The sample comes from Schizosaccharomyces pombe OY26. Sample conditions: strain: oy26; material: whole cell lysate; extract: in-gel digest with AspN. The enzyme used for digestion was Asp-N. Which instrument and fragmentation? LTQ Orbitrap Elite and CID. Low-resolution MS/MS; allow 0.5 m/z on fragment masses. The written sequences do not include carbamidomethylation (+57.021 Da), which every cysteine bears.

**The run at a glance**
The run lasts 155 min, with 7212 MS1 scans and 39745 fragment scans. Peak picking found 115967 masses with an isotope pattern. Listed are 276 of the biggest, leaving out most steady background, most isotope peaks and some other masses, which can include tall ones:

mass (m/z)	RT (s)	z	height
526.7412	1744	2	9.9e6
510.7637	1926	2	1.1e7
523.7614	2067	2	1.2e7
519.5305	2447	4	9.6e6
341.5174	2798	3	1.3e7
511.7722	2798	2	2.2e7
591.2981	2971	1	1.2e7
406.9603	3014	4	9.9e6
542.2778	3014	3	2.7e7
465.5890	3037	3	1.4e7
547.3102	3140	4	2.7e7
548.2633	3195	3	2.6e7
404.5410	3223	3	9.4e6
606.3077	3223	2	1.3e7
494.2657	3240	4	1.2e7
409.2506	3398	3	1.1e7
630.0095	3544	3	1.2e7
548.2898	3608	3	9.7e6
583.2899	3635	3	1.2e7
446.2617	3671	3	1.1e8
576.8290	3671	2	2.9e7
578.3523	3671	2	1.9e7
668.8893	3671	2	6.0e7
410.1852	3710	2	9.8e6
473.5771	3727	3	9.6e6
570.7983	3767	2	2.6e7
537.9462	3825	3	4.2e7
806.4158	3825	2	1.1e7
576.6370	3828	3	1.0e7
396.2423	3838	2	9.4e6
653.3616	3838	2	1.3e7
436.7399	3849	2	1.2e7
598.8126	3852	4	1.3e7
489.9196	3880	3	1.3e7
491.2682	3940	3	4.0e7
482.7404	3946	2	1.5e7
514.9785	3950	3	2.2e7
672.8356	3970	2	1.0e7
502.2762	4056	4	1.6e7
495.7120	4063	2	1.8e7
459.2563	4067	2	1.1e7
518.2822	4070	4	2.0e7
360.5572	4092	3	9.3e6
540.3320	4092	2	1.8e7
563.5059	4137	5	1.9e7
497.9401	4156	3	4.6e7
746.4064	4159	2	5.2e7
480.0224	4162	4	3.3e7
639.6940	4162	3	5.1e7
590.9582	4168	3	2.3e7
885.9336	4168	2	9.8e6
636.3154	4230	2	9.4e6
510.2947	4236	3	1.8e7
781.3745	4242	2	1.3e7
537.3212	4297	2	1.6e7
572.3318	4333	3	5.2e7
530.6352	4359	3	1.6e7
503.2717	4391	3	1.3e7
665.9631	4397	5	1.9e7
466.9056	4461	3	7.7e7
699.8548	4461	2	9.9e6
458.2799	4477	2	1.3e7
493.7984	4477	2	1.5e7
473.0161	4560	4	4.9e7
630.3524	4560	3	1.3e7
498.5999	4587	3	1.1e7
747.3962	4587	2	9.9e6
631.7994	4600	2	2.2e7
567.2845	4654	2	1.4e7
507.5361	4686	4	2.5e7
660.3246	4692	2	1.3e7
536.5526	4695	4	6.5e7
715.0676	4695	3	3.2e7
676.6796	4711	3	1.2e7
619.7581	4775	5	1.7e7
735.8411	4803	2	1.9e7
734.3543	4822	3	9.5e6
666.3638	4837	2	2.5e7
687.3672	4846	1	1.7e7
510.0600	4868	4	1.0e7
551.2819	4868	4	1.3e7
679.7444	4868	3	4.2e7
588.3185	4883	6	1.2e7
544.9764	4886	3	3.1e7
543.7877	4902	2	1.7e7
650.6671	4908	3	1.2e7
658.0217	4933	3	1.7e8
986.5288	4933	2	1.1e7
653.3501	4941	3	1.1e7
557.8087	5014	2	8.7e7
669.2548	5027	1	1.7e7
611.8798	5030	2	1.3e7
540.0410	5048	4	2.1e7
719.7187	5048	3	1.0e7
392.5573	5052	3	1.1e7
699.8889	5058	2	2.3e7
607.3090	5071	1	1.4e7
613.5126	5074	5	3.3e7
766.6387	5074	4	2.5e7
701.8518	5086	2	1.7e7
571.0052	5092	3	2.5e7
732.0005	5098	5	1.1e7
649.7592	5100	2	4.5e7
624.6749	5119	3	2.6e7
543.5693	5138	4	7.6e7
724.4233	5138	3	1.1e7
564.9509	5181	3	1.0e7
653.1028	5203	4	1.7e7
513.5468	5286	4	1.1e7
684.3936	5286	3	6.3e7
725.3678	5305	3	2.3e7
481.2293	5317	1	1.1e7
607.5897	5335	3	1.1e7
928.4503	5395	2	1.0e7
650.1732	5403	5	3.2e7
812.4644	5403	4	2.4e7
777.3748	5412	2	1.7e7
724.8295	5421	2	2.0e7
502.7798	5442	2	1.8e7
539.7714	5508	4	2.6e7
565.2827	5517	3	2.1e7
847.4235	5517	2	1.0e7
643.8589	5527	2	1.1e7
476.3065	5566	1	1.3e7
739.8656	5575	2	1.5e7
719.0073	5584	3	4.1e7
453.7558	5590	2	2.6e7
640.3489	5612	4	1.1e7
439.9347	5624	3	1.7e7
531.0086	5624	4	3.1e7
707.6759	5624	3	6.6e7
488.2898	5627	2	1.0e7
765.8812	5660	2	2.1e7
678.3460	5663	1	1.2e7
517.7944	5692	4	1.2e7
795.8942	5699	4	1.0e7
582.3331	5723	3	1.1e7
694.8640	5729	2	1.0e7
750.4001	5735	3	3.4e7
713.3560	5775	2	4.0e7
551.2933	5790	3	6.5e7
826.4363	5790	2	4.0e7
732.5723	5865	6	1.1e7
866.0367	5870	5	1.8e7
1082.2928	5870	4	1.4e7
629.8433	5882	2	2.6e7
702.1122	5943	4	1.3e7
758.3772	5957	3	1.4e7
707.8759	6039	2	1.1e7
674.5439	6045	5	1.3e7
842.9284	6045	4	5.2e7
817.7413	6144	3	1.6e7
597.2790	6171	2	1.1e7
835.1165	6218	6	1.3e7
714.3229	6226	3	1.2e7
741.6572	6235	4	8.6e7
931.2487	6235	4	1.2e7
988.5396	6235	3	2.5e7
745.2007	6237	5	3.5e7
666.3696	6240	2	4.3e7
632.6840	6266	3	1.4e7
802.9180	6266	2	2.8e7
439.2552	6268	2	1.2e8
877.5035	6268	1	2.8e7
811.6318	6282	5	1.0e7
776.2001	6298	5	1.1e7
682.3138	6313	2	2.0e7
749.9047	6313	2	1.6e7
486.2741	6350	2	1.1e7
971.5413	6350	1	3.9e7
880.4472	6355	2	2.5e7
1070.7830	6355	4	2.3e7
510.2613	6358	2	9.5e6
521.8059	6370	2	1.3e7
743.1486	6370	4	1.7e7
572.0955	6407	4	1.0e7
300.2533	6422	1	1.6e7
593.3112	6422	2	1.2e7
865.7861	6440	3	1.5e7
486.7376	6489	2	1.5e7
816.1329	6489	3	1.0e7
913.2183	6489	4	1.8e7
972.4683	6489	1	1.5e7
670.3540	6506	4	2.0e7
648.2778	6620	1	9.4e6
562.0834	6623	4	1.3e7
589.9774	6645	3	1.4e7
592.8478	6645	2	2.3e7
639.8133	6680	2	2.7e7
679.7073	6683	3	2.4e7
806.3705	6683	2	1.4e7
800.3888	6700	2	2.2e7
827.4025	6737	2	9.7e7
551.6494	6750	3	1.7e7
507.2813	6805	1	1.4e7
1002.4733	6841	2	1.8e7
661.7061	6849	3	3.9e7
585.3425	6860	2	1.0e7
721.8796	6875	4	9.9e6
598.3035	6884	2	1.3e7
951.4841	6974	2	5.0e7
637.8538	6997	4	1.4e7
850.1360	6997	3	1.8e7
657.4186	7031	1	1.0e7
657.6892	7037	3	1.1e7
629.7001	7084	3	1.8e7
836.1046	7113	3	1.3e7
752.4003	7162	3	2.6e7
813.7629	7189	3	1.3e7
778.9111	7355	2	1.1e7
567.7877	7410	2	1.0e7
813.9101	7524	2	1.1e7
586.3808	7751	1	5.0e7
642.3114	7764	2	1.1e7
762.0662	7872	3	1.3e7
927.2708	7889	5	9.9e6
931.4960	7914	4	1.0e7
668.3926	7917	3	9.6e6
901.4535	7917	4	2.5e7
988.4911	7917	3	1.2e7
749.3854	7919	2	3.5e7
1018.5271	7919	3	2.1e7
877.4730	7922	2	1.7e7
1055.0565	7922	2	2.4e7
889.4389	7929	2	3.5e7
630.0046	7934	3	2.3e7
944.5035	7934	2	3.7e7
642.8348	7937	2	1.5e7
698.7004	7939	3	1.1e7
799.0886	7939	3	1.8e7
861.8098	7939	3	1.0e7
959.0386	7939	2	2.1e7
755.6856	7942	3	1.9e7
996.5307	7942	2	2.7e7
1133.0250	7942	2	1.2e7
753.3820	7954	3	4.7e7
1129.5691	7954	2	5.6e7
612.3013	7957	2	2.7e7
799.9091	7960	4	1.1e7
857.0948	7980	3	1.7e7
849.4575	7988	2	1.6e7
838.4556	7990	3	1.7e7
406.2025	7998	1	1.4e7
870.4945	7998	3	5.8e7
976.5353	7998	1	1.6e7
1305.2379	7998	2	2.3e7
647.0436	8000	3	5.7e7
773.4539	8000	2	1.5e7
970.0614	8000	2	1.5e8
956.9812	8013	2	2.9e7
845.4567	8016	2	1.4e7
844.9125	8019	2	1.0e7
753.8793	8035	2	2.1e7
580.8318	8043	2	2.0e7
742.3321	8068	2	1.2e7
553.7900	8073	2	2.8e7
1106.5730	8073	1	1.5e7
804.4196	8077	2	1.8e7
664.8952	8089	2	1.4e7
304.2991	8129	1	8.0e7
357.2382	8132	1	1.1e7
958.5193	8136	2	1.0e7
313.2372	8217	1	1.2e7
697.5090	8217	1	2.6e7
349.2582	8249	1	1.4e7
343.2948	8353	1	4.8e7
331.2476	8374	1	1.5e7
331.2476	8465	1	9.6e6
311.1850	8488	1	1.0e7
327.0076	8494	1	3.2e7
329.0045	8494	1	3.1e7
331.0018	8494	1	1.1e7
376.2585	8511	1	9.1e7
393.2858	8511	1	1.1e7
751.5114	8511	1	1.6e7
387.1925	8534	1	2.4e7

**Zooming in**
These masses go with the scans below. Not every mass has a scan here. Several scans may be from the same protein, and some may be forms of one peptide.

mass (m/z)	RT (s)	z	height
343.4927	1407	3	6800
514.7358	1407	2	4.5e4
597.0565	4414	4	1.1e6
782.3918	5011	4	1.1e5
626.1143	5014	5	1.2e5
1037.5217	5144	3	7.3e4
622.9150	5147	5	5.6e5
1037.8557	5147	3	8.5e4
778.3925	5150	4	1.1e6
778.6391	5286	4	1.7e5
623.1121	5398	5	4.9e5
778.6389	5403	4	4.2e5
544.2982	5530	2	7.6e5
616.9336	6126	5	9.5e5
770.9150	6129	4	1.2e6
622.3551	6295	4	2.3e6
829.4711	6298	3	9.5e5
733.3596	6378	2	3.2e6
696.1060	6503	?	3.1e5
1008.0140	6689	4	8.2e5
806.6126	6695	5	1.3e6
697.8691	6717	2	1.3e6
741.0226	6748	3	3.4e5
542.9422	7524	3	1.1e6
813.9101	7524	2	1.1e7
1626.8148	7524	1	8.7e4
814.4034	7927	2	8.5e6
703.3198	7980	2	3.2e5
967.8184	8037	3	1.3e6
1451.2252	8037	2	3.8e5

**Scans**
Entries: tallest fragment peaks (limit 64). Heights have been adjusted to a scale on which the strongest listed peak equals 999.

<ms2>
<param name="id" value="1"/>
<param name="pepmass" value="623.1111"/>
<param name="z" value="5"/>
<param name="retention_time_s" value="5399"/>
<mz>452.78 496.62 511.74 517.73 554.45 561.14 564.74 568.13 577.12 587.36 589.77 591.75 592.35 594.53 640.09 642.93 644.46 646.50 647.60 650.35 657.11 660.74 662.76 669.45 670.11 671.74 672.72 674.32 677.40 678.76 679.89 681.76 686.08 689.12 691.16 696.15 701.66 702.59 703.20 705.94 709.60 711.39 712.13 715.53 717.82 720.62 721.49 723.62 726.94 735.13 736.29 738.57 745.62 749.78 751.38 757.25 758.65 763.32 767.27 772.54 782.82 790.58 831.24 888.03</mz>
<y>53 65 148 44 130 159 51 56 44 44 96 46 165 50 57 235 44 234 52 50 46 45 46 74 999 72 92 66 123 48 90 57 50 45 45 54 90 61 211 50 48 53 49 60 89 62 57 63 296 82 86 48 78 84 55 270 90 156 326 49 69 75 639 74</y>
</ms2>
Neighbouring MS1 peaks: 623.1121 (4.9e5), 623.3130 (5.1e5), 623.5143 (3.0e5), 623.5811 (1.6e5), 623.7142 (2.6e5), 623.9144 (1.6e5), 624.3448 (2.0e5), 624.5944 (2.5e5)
Annotation: 670.11 is y13²⁺ | 646.50 is b10²⁺ | 703.20 is b11²⁺ | 831.24 is b13²⁺ | 554.45 is b13³⁺ | 767.27 is y21³⁺ or b12²⁺
Possible identities: {"DQYLHRFPAYLQQLSMESN(deam)GKAITRSG": 0.35, "DQYLHRFPAYLQ(deam)QLSMESNGKAITRSG": 0.10, "DQYLHRFPAYLQQ(deam)LSMESNGKAITRSG": 0.10, "DQ(deam)YLHRFPAYLQQLSMESNGKAITRSG": 0.05, "something unlisted": 0.40}

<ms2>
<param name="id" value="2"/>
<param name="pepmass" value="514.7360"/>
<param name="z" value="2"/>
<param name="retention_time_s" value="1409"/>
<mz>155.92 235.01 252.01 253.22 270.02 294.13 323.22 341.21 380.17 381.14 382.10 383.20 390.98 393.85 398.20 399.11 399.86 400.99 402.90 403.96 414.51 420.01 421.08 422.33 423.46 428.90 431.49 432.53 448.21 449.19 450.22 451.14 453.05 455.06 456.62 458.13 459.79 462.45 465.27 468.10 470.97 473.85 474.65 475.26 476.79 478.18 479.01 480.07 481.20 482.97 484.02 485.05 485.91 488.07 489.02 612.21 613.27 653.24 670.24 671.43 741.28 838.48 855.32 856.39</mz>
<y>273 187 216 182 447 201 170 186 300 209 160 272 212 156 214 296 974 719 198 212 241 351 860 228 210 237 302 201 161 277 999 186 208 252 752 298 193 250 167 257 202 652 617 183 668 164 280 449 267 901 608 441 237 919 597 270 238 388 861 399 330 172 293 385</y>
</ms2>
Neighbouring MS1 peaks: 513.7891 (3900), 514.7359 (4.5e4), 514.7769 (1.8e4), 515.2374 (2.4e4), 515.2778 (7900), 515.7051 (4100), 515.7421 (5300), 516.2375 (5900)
Annotation: 155.92 is y1 | 270.02 is y2 | 399.11 is y3 | 670.24 is y6 | 399.86 is y7²⁺ | 450.22 is y8²⁺ | 252.01 is y2-H2O | 341.21 is b3-H2O | 398.20 is b4-H2O | 612.21 is b6-H2O | 741.28 is b7-H2O | 855.32 is b8-H2O | 671.43 is y6 M+1
Possible identities: {"ETKGDVENH": 0.99}

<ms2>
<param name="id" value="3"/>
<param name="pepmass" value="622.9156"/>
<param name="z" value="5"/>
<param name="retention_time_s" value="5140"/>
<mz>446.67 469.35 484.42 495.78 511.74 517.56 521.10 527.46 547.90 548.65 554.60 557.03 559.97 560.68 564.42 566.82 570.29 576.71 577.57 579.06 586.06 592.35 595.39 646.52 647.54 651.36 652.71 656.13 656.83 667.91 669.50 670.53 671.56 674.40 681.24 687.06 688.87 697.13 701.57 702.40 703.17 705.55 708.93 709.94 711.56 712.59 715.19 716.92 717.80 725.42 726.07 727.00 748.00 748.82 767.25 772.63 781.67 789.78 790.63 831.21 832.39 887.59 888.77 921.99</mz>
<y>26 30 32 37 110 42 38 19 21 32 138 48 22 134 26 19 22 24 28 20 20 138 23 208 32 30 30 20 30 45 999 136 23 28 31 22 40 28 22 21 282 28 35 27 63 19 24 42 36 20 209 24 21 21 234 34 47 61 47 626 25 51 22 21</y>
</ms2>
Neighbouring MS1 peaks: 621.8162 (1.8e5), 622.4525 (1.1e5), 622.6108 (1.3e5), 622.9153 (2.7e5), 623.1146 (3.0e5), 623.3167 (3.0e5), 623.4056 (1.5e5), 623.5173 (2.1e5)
Annotation: 560.68 is y11²⁺ | 669.50 is y13²⁺ | 726.07 is y14²⁺ | 646.52 is b10²⁺ | 703.17 is b11²⁺ | 831.21 is b13²⁺ | 554.60 is b13³⁺ | 592.35 is b14³⁺
Possible identities: {"DQYLHRFPAYLQQLSMESNGKAITRSG": 0.90}

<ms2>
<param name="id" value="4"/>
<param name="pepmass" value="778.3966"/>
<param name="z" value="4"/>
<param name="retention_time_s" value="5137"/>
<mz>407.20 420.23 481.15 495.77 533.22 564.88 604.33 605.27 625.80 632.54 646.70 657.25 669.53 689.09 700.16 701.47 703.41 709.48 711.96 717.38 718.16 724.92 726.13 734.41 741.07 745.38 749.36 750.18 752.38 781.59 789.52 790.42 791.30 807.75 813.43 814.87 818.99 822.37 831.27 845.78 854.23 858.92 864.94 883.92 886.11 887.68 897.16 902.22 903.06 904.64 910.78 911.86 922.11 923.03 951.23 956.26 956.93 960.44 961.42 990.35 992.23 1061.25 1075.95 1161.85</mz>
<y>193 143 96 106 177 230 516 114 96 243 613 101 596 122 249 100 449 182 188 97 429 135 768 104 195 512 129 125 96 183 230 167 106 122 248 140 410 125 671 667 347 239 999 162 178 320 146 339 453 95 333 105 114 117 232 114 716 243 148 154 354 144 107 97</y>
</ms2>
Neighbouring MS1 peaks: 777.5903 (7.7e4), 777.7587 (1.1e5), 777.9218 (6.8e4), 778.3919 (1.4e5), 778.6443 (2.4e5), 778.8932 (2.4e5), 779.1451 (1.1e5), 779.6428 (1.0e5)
Same neutral mass as scan 3, in a different charge state and at about the same time. Shared peaks include scan 3's b13²⁺, y13²⁺ and y14²⁺.
Annotation: 420.23 is y4 | 533.22 is y5 | 604.33 is y6 | 789.52 is y8 | 990.35 is y10 | 495.77 is y10²⁺ | 625.80 is y12²⁺ | 669.53 is y13²⁺ | 726.13 is y14²⁺ | 854.23 is y16²⁺ | 910.78 is y17²⁺ | 992.23 is y18²⁺ | 1075.95 is y20²⁺ | 818.99 is y22³⁺ | 657.25 is b5 | 813.43 is b6 | 960.44 is b7 | 564.88 is b9²⁺ | 831.27 is b13²⁺ | 887.68 is b14²⁺ | 1061.25 is b17²⁺ | 1161.85 is b19²⁺ | 922.11 is b15-H2O²⁺ | 407.20 is b3 or b6²⁺ | 605.27 is y6 M+1 | 961.42 is b7 M+1
Possible identities: {"DQYLHRFPAYLQQLSMESNGKAITRSG": 0.90}

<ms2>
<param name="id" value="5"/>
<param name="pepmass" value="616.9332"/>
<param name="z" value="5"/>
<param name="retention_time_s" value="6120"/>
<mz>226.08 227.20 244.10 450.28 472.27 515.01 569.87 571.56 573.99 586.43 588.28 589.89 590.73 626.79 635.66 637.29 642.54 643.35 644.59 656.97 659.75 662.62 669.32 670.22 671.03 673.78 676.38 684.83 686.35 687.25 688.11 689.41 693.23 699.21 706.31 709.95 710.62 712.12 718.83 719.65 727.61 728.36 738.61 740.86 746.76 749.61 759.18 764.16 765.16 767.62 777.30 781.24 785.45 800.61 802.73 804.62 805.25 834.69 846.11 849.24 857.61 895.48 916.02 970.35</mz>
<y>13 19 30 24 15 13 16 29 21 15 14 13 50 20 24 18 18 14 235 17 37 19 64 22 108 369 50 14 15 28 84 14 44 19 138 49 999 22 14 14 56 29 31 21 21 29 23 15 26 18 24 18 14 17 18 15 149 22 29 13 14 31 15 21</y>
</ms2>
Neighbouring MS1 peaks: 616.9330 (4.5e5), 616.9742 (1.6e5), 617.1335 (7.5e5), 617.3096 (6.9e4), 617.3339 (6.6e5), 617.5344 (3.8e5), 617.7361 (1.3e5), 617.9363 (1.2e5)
Annotation: 450.28 is y8²⁺ | 671.03 is y12²⁺ | 727.61 is y13²⁺ | 244.10 is b2 | 676.38 is b6
Possible identities: {"DQFGVELGKKLAKNVLAQLETKGDVENH": 0.90}

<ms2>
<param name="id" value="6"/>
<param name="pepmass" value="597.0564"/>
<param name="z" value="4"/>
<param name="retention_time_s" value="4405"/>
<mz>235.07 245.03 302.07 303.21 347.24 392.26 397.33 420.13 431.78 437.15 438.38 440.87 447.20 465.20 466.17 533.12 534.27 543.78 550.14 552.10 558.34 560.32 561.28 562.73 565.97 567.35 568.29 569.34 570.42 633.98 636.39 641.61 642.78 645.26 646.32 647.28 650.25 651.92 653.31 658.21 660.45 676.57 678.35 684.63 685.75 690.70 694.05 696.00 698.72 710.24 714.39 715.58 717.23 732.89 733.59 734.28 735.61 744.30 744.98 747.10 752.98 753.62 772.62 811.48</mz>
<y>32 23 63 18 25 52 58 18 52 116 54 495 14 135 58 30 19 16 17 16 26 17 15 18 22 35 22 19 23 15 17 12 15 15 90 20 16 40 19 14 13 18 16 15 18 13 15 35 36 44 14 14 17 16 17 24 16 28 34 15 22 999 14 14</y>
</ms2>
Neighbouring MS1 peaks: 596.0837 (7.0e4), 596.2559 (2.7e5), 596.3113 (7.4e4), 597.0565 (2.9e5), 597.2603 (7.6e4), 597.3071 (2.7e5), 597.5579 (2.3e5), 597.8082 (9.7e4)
Annotation: no assignments
Possible identities: not identified

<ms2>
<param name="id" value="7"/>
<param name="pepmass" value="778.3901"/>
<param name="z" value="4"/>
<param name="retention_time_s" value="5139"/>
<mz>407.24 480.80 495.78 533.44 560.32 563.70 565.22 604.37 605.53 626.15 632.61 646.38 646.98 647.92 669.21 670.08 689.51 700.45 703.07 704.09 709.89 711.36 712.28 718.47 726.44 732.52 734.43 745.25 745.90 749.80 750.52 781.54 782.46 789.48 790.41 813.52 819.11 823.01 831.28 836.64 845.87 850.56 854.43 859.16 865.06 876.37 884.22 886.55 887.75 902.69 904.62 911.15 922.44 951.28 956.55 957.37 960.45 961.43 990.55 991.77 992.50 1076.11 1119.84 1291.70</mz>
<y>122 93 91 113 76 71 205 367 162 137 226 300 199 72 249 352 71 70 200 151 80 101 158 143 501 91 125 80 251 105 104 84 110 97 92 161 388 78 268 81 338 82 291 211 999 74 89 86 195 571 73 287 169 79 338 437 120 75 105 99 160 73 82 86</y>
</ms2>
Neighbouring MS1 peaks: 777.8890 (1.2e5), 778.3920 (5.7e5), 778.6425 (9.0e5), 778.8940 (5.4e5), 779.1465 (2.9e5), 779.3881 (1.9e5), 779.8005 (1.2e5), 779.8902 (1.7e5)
The same neutral mass as scan 3, in a different charge state and at about the same time. The peaks in common include scan 3's b10²⁺, b11²⁺, b13²⁺, y11²⁺ and y13²⁺.
Annotation: 533.44 is y5 | 604.37 is y6 | 732.52 is y7 | 789.48 is y8 | 990.55 is y10 | 495.78 is y10²⁺ | 560.32 is y11²⁺ | 669.21 is y13²⁺ | 992.50 is y18²⁺ | 1076.11 is y20²⁺ | 819.11 is y22³⁺ | 956.55 is y25³⁺ | 813.52 is b6 | 960.45 is b7 | 480.80 is b7²⁺ | 1291.70 is b10 | 646.38 is b10²⁺ | 703.07 is b11²⁺ | 831.28 is b13²⁺ | 887.75 is b14²⁺ | 836.64 is b21³⁺ | 886.55 is y9-NH3 | 407.24 is b3 or b6²⁺ | 605.53 is y6 M+1 | 961.43 is b7 M+1
Possible identities: {"DQYLHRFPAYLQQLSMESNGKAITRSG": 0.99}

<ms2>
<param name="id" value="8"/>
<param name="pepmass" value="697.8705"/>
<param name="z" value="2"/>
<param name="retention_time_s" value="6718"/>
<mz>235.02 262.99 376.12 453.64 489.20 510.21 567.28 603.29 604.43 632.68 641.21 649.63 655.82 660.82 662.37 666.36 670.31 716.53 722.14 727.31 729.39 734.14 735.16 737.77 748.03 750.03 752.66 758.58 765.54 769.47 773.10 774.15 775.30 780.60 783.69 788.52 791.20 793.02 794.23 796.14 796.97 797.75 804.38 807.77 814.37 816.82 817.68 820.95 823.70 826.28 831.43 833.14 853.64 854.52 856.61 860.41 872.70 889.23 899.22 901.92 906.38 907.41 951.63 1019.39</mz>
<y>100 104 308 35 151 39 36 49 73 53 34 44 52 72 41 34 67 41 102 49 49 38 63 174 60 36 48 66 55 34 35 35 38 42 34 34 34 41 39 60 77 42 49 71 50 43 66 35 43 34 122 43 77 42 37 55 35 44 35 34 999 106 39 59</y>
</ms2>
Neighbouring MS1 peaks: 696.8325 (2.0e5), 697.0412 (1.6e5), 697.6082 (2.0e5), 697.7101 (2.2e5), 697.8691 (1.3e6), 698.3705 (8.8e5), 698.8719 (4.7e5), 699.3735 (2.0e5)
Annotation: 567.28 is y5 | 906.38 is y8 | 1019.39 is y9 | 262.99 is b2 | 376.12 is b3 | 489.20 is b4 | 235.02 is a2 | 907.41 is y8 M+1
Possible identities: {"DFLIPIESHNPI": 0.90}

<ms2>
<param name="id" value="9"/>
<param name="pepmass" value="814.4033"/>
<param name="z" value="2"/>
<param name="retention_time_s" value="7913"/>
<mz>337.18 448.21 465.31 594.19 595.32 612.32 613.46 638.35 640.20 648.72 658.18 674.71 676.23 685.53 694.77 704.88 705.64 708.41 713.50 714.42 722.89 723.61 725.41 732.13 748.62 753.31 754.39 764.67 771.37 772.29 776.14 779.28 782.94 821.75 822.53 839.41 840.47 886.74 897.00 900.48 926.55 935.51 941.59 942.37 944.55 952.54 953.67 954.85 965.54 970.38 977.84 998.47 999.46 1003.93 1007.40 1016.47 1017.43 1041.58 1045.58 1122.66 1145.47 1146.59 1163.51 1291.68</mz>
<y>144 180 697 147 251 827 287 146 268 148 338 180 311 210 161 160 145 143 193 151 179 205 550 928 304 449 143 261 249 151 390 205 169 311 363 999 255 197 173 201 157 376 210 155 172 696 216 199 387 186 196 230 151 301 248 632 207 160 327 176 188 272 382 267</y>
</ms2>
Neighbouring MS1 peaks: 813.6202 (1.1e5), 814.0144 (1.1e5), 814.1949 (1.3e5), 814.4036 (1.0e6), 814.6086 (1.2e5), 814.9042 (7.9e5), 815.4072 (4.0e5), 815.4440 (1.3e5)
Annotation: 337.18 is y3 | 465.31 is y4 | 612.32 is y5 | 725.41 is y6 | 839.41 is y7 | 952.54 is y8 | 1122.66 is y10 | 713.50 is y13²⁺ | 676.23 is b7 | 1016.47 is b10 | 1163.51 is b11 | 1291.68 is b12 | 732.13 is b14²⁺ | 448.21 is y4-NH3 | 595.32 is y5-NH3 | 708.41 is y6-NH3 | 771.37 is b8-H2O | 998.47 is b10-H2O | 1145.47 is b11-H2O | 1146.59 is b11-NH3 | 613.46 is y5 M+1 | 840.47 is y7 M+1 | 953.67 is y8 M+1 | 1017.43 is b10 M+1
Possible identities: {"DSSTN(deam)GLINLFKNGF": 0.95}

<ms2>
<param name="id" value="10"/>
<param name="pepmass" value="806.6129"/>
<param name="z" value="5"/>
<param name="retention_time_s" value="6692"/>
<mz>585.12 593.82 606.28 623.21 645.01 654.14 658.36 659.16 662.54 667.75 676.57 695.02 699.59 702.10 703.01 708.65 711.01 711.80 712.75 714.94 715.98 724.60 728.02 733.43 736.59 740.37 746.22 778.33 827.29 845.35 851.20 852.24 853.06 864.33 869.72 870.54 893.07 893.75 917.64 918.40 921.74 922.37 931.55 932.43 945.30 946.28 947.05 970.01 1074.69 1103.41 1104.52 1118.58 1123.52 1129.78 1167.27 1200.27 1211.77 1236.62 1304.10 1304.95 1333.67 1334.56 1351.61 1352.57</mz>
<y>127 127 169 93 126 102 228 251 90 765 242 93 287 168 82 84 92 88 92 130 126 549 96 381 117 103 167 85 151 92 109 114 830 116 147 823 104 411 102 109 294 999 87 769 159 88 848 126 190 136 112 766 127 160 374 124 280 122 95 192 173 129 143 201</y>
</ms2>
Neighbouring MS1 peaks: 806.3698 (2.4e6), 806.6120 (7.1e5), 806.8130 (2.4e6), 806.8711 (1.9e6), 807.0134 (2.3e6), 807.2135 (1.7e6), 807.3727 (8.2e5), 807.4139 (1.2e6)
Annotation: 699.59 is y7 | 733.43 is y13²⁺ | 1304.10 is y24²⁺ | 623.21 is b5 | 1123.52 is b10 | 1236.62 is b11 | 740.37 is b13²⁺ | 932.43 is b17²⁺
Possible identities: {"DMVNYTTGKILWGEPGTNSQHSFFQLIHQGTKLIPA": 0.90}

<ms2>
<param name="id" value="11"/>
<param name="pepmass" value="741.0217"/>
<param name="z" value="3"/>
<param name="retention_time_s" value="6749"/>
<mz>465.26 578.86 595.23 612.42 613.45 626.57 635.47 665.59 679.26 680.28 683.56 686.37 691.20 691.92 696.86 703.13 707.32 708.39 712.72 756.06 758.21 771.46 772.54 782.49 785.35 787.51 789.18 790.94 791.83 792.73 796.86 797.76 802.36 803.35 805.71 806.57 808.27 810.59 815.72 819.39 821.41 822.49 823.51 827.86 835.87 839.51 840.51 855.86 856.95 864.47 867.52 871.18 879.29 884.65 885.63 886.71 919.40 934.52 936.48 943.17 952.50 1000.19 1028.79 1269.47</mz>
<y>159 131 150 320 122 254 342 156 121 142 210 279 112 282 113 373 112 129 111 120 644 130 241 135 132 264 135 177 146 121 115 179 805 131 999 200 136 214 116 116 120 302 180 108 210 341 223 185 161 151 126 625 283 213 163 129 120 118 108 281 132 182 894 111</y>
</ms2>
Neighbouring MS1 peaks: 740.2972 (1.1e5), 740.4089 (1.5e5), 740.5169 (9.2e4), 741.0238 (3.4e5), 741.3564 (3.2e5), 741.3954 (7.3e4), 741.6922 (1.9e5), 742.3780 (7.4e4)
Compared with scan 9, this peptide measures about 593.25 Da heavier. Shared peaks include that scan's y4, y5, y7 and y8. Moved by the same mass, divided by the ion's charge: that scan's b7 to 1269.47 (b12 here), b14²⁺ to 1028.79 (b19²⁺ here).
Annotation: 465.26 is y4 | 612.42 is y5 | 839.51 is y7 | 952.50 is y8 | 703.13 is y19³⁺ | 595.23 is b5 | 578.86 is b11²⁺ | 1269.47 is b12 | 635.47 is b12²⁺ | 691.92 is b13²⁺ | 805.71 is b15²⁺ | 879.29 is b16²⁺ | 943.17 is b17²⁺ | 1000.19 is b18²⁺ | 1028.79 is b19²⁺ | 822.49 is y7-NH3 | 613.45 is y5 M+1 | 823.51 is y7-NH3 M+1 | 840.51 is y7 M+1
Possible identities: {"DVENHDSSTNGLINLFKNGF": 0.99}

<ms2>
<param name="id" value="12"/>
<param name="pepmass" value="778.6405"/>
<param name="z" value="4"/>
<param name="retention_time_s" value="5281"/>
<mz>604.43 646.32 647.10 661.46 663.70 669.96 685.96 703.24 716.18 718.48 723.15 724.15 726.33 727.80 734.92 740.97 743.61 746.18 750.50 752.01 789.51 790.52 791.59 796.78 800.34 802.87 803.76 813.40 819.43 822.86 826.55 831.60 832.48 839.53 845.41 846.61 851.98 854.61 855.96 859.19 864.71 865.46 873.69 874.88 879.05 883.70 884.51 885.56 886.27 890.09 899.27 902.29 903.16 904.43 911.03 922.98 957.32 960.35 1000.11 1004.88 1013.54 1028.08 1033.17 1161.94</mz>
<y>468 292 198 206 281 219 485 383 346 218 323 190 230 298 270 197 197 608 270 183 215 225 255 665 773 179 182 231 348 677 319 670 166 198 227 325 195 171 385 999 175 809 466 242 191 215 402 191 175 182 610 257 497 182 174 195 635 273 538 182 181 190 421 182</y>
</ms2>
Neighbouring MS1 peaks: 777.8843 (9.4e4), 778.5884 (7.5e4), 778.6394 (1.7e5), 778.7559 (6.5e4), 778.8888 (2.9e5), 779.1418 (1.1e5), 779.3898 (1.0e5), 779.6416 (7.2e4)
Compared with scan 4, the neutral mass is about 0.98 Da heavier. The peaks in common include that scan's b19²⁺, y6, y8, y13²⁺, y14²⁺, y16²⁺, y17²⁺ and y22³⁺.
Annotation: 604.43 is y6 | 789.51 is y8 | 904.43 is y9 | 669.96 is y13²⁺ | 726.33 is y14²⁺ | 790.52 is y15²⁺ | 854.61 is y16²⁺ | 911.03 is y17²⁺ | 1028.08 is y19²⁺ | 685.96 is y19³⁺ | 819.43 is y22³⁺ | 813.40 is b6 | 960.35 is b7 | 646.32 is b10²⁺ | 1161.94 is b19²⁺
Possible identities: {"DQYLHRFPAYLQQLSMESN(deam)GKAITRSG": 0.85, "something unlisted": 0.15}

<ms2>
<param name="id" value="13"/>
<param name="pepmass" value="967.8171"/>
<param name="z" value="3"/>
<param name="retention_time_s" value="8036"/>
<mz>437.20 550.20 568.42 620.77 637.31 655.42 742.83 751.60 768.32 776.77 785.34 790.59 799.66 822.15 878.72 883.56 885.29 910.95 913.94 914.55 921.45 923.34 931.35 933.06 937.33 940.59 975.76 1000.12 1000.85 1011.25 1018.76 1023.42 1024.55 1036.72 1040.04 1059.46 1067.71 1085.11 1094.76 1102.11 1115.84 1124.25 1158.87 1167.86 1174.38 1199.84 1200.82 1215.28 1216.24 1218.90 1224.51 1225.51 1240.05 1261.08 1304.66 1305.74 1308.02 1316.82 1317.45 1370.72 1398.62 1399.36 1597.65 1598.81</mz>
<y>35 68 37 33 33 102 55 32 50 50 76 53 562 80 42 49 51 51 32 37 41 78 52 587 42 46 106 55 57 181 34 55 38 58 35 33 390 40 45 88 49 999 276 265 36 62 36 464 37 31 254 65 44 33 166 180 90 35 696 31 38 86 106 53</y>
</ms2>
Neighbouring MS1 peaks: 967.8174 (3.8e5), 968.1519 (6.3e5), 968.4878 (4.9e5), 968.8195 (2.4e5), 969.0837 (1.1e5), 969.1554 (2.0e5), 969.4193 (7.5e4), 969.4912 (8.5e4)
Annotation: 568.42 is y4 | 655.42 is y5 | 768.32 is y6 | 1023.42 is y9 | 1304.66 is y12 | 1370.72 is b11 | 742.83 is b12²⁺ | 1597.65 is b13 | 799.66 is b13²⁺ | 883.56 is b15²⁺ | 975.76 is b17²⁺ | 1011.25 is b18²⁺ | 1067.71 is b19²⁺ | 1124.25 is b20²⁺ | 1167.86 is b21²⁺ | 1317.45 is b23²⁺ | 1398.62 is b24²⁺ | 437.20 is y3-H2O | 550.20 is y4-H2O | 637.31 is y5-H2O | 885.29 is b7-H2O | 1215.28 is b22-H2O²⁺ | 1308.02 is b23-H2O²⁺ | 1224.51 is b10-H2O or b22²⁺ | 1024.55 is y9 M+1 | 1598.81 is b13 M+1
Possible identities: {"DEYFCSTPLEKNIPALAALISIWYS": 0.99}

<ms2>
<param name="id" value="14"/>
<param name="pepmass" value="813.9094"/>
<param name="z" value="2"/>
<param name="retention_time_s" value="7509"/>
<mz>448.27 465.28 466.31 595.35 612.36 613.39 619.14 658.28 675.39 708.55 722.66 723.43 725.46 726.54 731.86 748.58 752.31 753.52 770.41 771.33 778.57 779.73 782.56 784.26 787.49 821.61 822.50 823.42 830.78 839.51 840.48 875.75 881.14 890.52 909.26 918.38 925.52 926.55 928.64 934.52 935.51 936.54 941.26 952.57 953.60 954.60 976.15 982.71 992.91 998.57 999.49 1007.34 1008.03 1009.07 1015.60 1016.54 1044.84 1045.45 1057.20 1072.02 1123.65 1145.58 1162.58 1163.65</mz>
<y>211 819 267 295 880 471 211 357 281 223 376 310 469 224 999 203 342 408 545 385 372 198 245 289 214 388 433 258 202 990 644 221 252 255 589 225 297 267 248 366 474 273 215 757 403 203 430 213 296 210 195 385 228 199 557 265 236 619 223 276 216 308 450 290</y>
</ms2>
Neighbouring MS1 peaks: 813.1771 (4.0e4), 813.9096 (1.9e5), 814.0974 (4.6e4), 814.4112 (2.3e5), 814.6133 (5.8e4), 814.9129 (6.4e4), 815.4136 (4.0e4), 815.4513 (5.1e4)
Compared with scan 9, this peptide measures about 0.99 Da lighter. Shared peaks include that scan's y4, y5, y6, y7 and y8.
Annotation: 465.28 is y4 | 612.36 is y5 | 725.46 is y6 | 839.51 is y7 | 952.57 is y8 | 619.14 is y11²⁺ | 675.39 is b7 | 1015.60 is b10 | 1162.58 is b11 | 448.27 is y4-NH3 | 595.35 is y5-NH3 | 770.41 is b8-H2O | 998.57 is b10-NH3 | 466.31 is y4 M+1 | 613.39 is y5 M+1 | 726.54 is y6 M+1 | 840.48 is y7 M+1 | 953.60 is y8 M+1 | 1016.54 is b10 M+1 | 1163.65 is b11 M+1
Possible identities: {"DSSTNGLINLFKNGF": 0.99}

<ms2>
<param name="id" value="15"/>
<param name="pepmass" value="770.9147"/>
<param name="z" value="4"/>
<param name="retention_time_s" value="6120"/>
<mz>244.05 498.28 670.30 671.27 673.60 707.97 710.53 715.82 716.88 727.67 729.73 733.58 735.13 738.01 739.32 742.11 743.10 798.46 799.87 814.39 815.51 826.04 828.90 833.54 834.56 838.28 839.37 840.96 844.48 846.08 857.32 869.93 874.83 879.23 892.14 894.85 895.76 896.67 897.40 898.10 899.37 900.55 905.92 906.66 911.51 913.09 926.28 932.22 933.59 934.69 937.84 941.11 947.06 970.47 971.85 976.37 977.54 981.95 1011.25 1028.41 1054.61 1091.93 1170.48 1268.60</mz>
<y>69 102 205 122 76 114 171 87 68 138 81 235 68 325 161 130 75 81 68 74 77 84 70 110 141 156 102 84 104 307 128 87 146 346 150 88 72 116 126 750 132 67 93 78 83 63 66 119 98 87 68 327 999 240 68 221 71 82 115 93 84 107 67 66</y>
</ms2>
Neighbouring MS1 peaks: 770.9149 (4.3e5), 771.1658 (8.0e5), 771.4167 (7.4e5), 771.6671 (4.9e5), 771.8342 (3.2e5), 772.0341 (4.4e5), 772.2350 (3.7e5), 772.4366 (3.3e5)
Annotation: 498.28 is y4 | 670.30 is y6 | 798.46 is y7 | 899.37 is y8 | 1028.41 is y9 | 898.10 is y16²⁺ | 933.59 is y17²⁺ | 244.05 is b2 | 707.97 is b13²⁺ | 814.39 is b15²⁺ | 906.66 is b17²⁺ | 970.47 is b18²⁺ | 1091.93 is b20²⁺ | 1268.60 is b12-H2O | 900.55 is y8 M+1
Possible identities: {"DQFGVELGKKLAKNVLAQLETKGDVENH": 0.99}

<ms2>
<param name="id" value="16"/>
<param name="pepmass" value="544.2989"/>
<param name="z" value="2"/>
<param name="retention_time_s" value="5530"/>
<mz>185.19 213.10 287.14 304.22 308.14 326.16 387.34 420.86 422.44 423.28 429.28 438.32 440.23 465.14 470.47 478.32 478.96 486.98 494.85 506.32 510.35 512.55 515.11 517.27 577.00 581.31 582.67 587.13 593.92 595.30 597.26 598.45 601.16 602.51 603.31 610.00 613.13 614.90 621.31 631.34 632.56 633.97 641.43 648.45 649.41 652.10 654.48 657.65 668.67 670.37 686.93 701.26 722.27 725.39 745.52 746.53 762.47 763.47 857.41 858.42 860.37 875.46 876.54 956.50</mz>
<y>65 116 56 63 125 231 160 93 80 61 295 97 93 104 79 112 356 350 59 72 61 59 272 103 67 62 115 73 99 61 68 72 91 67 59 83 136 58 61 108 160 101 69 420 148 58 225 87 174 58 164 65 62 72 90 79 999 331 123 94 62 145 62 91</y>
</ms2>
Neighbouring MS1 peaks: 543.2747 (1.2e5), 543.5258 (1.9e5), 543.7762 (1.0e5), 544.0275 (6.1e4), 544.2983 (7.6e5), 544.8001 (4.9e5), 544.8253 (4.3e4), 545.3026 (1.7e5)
Annotation: 387.34 is y3 | 648.45 is y5 | 762.47 is y6 | 875.46 is y7 | 438.32 is y7²⁺ | 486.98 is y8²⁺ | 213.10 is b2 | 326.16 is b3 | 440.23 is b4 | 701.26 is b6 | 857.41 is b7 | 956.50 is b8 | 478.96 is b8²⁺ | 631.34 is y5-NH3 | 308.14 is b3-H2O | 185.19 is a2 | 649.41 is y5 M+1 | 763.47 is y6 M+1 | 876.54 is y7 M+1
Possible identities: {"DPINNFRVL": 0.99}

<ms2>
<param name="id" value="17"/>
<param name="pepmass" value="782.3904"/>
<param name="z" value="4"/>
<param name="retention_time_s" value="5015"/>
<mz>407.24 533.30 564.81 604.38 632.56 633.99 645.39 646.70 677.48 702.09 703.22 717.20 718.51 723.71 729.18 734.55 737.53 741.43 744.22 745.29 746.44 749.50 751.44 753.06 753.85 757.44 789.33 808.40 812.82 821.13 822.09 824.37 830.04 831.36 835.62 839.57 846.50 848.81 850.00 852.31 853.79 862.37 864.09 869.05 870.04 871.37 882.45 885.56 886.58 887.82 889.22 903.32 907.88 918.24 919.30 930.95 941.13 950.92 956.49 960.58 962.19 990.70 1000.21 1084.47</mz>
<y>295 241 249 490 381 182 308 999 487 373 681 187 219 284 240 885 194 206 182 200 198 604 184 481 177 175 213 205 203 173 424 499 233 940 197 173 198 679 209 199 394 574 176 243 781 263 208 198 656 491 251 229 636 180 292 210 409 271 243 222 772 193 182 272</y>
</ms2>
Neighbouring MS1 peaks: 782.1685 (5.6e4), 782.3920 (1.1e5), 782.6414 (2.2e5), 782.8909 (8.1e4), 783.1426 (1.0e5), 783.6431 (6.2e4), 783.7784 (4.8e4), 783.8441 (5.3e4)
Against scan 4, the neutral mass is about 15.98 Da heavier. The peaks in common include that scan's b7, b9²⁺, b13²⁺, y5, y6, y8 and y10. Shifted by that mass, divided by the ion's charge: scan 4's y12²⁺ to 633.99, y13²⁺ to 677.48, y16²⁺ to 862.37, y18²⁺ to 1000.21, y22³⁺ to 824.37.
Annotation: 533.30 is y5 | 604.38 is y6 | 789.33 is y8 | 990.70 is y10 | 633.99 is y12²⁺ | 677.48 is y13²⁺ | 862.37 is y16²⁺ | 1000.21 is y18²⁺ | 824.37 is y22³⁺ | 870.04 is y23³⁺ | 962.19 is y25³⁺ | 960.58 is b7 | 564.81 is b9²⁺ | 831.36 is b13²⁺ | 930.95 is b15²⁺ | 407.24 is b3 or b6²⁺ | 903.32 is y9 or b23³⁺
Possible identities: {"DQYLHRFPAYLQQLSM(ox)ESNGKAITRSG": 0.99}

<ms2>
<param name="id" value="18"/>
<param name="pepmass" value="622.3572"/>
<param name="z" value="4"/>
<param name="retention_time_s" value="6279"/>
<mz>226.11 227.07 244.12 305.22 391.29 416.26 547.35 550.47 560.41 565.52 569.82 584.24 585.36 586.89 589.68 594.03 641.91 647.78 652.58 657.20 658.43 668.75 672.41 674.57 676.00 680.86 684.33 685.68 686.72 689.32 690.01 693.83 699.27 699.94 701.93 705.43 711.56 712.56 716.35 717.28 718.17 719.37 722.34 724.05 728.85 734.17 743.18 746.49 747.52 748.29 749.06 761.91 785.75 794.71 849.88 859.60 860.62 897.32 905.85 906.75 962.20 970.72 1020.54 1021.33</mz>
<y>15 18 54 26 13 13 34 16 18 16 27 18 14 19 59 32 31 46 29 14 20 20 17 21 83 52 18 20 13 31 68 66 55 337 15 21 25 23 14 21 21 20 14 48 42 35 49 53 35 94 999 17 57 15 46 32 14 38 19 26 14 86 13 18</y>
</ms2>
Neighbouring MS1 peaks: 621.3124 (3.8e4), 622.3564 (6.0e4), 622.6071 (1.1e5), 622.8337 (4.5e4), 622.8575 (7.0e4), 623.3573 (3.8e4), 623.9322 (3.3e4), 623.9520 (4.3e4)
Annotation: 305.22 is y3 | 746.49 is y7 | 859.60 is y8 | 244.12 is b2 | 748.29 is y14-H2O²⁺ | 970.72 is b18²⁺ or y18²⁺ | 860.62 is y8 M+1
Possible identities: {"DQFGVELGKKLAKNVLAQLETKG": 0.99}

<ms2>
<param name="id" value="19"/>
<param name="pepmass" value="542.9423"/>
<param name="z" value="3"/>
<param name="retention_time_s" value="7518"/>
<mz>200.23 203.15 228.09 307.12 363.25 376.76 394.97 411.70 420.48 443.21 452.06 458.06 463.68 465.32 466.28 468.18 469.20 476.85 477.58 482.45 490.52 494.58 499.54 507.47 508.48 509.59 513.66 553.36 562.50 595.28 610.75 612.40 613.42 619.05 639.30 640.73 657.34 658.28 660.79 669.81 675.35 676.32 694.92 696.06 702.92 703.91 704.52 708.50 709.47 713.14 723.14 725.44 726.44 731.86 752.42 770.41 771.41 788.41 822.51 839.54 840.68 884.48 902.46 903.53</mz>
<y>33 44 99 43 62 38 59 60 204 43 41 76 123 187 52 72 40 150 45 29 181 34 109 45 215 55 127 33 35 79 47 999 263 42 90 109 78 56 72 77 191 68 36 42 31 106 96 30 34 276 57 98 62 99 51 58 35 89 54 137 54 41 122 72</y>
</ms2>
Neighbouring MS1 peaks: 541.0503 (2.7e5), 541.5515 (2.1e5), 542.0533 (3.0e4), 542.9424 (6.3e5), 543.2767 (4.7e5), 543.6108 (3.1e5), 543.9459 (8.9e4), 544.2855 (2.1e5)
Same neutral mass as scan 14, at another charge and at about the same time. The peaks in common include scan 14's b7, y4, y5, y6, y7 and y11²⁺.
Annotation: 465.32 is y4 | 612.40 is y5 | 725.44 is y6 | 839.54 is y7 | 420.48 is y7²⁺ | 476.85 is y8²⁺ | 619.05 is y11²⁺ | 713.14 is y13²⁺ | 203.15 is b2 | 675.35 is b7 | 788.41 is b8 | 902.46 is b9 | 508.48 is b10²⁺ | 702.92 is b13²⁺ | 731.86 is b14²⁺ | 703.91 is y13-H2O²⁺ | 657.34 is b7-H2O | 770.41 is b8-H2O | 884.48 is b9-H2O | 499.54 is b10-H2O²⁺ | 466.28 is y4 M+1 | 613.42 is y5 M+1 | 676.32 is b7 M+1 | 840.68 is y7 M+1 | 903.53 is b9 M+1
Possible identities: {"DSSTNGLINLFKNGF": 0.99}

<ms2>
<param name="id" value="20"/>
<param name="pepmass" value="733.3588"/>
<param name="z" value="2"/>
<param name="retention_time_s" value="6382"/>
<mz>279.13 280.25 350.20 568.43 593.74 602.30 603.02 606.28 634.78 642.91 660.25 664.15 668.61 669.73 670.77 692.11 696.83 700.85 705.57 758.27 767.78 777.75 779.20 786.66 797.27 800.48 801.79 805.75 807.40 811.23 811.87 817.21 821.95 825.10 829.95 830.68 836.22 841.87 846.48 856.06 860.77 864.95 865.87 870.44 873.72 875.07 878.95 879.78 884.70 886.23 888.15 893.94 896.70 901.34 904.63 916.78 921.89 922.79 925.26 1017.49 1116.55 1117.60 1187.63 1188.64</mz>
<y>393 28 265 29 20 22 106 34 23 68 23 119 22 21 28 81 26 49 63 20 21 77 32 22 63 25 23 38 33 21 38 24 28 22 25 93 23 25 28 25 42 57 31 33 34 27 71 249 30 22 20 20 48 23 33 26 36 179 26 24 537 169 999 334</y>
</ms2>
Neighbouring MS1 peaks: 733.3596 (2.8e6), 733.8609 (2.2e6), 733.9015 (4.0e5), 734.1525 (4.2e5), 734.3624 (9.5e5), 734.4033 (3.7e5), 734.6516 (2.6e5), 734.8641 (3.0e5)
Annotation: 279.13 is y2 | 350.20 is y3 | 800.48 is y7 | 1017.49 is b9 | 1116.55 is b10 | 1187.63 is b11 | 1117.60 is b10 M+1 | 1188.64 is b11 M+1
Possible identities: {"DFFGAQTHLVAPY": 0.99}

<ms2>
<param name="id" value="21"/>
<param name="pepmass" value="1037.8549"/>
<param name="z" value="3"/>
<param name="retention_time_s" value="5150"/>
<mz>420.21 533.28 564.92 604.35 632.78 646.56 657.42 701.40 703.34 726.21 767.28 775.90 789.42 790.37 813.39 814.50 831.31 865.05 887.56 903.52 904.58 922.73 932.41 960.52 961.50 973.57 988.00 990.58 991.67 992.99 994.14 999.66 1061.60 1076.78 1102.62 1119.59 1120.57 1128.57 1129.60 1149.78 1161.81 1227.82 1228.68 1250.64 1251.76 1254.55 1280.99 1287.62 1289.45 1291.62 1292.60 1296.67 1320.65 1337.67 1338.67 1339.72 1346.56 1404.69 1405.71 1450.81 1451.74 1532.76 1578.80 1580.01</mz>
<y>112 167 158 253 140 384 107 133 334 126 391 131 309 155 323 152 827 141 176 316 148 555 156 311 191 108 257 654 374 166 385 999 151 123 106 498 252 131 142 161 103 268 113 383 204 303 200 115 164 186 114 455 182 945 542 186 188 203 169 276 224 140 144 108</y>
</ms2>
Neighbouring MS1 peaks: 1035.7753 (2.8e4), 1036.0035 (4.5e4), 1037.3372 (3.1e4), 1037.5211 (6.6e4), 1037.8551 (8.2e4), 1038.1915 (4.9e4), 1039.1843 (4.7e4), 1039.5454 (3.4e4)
Annotation: 420.21 is y4 | 533.28 is y5 | 604.35 is y6 | 789.42 is y8 | 1120.57 is y11 | 992.99 is y18²⁺ | 1076.78 is y20²⁺ | 1296.67 is y23²⁺ | 865.05 is y23³⁺ | 999.66 is y26³⁺ | 657.42 is b5 | 813.39 is b6 | 960.52 is b7 | 1128.57 is b9 | 564.92 is b9²⁺ | 1291.62 is b10 | 646.56 is b10²⁺ | 1404.69 is b11 | 703.34 is b11²⁺ | 1532.76 is b12 | 831.31 is b13²⁺ | 1254.55 is b21²⁺ | 1346.56 is b23²⁺ | 973.57 is y10-H2O | 1102.62 is y11-H2O | 1320.65 is y13-H2O | 1287.62 is y23-H2O²⁺ | 1337.67 is b23-H2O²⁺ | 767.28 is y21³⁺ or b12²⁺ | 887.56 is b14²⁺ or y9-NH3 | 814.50 is b6 M+1 | 961.50 is b7 M+1 | 1292.60 is b10 M+1 | 1405.71 is b11 M+1
Possible identities: {"DQYLHRFPAYLQQLSMESN(deam)GKAITRSG": 0.50, "DQYLHRFPAYLQQLSMESNGKAITRSG selected as M+1": 0.30, "DQYLHRFPAYLQQ(deam)LSMESNGKAITRSG": 0.05, "something unlisted": 0.15}

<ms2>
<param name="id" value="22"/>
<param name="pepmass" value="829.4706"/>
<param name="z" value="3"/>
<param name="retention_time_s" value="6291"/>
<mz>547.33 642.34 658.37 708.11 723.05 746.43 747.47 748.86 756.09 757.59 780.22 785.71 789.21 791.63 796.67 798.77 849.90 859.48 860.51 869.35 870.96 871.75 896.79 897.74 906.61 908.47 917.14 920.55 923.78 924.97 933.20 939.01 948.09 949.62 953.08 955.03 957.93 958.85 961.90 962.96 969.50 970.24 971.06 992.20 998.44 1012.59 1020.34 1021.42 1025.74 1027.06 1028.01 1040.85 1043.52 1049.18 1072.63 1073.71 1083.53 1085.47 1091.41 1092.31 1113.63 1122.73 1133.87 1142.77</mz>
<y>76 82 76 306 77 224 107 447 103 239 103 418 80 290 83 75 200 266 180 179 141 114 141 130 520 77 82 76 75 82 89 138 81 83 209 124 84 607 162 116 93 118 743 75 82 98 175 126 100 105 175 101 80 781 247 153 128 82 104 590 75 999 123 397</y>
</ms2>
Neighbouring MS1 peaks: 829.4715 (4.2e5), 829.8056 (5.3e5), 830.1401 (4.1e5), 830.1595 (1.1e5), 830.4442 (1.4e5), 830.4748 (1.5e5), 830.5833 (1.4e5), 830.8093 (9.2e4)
Annotation: 746.43 is y7 | 859.48 is y8 | 958.85 is y9 | 1072.63 is y10 | 1020.34 is y19²⁺ | 748.86 is y21³⁺ | 708.11 is b13²⁺ | 870.96 is b16²⁺ | 1027.06 is b19²⁺ | 747.47 is y7 M+1 | 860.51 is y8 M+1 | 1073.71 is y10 M+1
Possible identities: {"DQFGVELGKKLAKNVLAQLETKG": 0.99}

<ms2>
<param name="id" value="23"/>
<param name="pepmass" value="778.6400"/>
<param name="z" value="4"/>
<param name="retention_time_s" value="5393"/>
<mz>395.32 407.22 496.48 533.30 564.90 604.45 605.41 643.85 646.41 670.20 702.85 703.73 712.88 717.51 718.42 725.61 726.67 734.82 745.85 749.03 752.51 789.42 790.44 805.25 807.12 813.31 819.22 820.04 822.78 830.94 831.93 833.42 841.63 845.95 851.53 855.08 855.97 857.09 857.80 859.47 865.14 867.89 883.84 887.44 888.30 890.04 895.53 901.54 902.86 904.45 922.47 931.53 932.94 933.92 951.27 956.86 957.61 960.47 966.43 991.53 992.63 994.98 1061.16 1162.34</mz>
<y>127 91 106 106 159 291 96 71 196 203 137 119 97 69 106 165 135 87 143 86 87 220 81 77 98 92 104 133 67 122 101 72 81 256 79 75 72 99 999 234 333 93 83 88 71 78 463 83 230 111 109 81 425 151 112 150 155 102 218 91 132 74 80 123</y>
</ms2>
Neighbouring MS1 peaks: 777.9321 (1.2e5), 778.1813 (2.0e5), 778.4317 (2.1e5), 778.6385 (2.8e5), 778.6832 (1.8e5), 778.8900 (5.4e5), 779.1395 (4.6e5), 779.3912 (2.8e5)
Same precursor as scan 12, but 2 min later. The peaks in common include that scan's b6, b7, b10²⁺, b19²⁺, y6, y8, y9 and y13²⁺.
Annotation: 533.30 is y5 | 604.45 is y6 | 789.42 is y8 | 904.45 is y9 | 991.53 is y10 | 496.48 is y10²⁺ | 670.20 is y13²⁺ | 992.63 is y18²⁺ | 865.14 is y23³⁺ | 813.31 is b6 | 960.47 is b7 | 564.90 is b9²⁺ | 646.41 is b10²⁺ | 702.85 is b11²⁺ | 830.94 is b13²⁺ | 1061.16 is b17²⁺ | 1162.34 is b19²⁺ | 717.51 is y14-H2O²⁺ | 407.22 is b3 or b6²⁺ | 887.44 is b14²⁺ or y9-NH3 | 605.41 is y6 M+1
Possible identities: {"DQYLHRFPAYLQQLSMESN(deam)GKAITRSG": 0.98}

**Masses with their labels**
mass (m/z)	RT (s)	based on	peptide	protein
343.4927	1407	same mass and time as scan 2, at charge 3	ETKGDVENH	pgi1
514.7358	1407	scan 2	ETKGDVENH	pgi1
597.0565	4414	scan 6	unknown	-
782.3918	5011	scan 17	DQYLHRFPAYLQQLSM(ox)ESNGKAITRSG	pgi1
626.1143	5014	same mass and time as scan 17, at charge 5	DQYLHRFPAYLQQLSM(ox)ESNGKAITRSG	pgi1
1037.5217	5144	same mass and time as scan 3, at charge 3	DQYLHRFPAYLQQLSMESNGKAITRSG	pgi1
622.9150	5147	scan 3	DQYLHRFPAYLQQLSMESNGKAITRSG	pgi1
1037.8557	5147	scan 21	DQYLHRFPAYLQQLSMESN(deam)GKAITRSG (uncertain)	pgi1
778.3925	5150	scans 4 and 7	DQYLHRFPAYLQQLSMESNGKAITRSG	pgi1
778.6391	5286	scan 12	DQYLHRFPAYLQQLSMESN(deam)GKAITRSG	pgi1
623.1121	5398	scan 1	DQYLHRFPAYLQQLSMESN(deam)GKAITRSG (only a guess)	pgi1, if the peptide is right
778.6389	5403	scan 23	DQYLHRFPAYLQQLSMESN(deam)GKAITRSG	pgi1
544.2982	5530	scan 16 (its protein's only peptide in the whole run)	DPINNFRVL	SPBC19G7.17 (rests on one peptide)
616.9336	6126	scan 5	DQFGVELGKKLAKNVLAQLETKGDVENH	pgi1
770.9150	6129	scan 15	DQFGVELGKKLAKNVLAQLETKGDVENH	pgi1
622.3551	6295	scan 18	DQFGVELGKKLAKNVLAQLETKG	pgi1
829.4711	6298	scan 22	DQFGVELGKKLAKNVLAQLETKG	pgi1
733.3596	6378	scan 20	DFFGAQTHLVAPY	pgi1
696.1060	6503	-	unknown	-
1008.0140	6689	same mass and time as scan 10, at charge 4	DMVNYTTGKILWGEPGTNSQHSFFQLIHQGTKLIPA	pgi1
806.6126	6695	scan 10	DMVNYTTGKILWGEPGTNSQHSFFQLIHQGTKLIPA	pgi1
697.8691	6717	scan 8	DFLIPIESHNPI	pgi1
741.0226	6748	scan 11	DVENHDSSTNGLINLFKNGF	pgi1
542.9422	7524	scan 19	DSSTNGLINLFKNGF	pgi1
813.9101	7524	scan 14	DSSTNGLINLFKNGF	pgi1
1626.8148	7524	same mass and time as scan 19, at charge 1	DSSTNGLINLFKNGF	pgi1
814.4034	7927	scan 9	DSSTN(deam)GLINLFKNGF	pgi1
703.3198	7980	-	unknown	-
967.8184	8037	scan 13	DEYFCSTPLEKNIPALAALISIWYS	pgi1
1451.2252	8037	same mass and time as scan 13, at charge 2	DEYFCSTPLEKNIPALAALISIWYS	pgi1

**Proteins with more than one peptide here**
- Scans 2, 3, 4, 5, 7, 8, 9, 10, 11, 12, 13, 14, 15, 17, 18, 19, 20, 21, 22 and 23: 10 peptides of Glucose-6-phosphate isomerase (pgi1, P78917). These scans cover residues 309-421 and 508-550 of its 550 residues. Scan 1 may belong here too.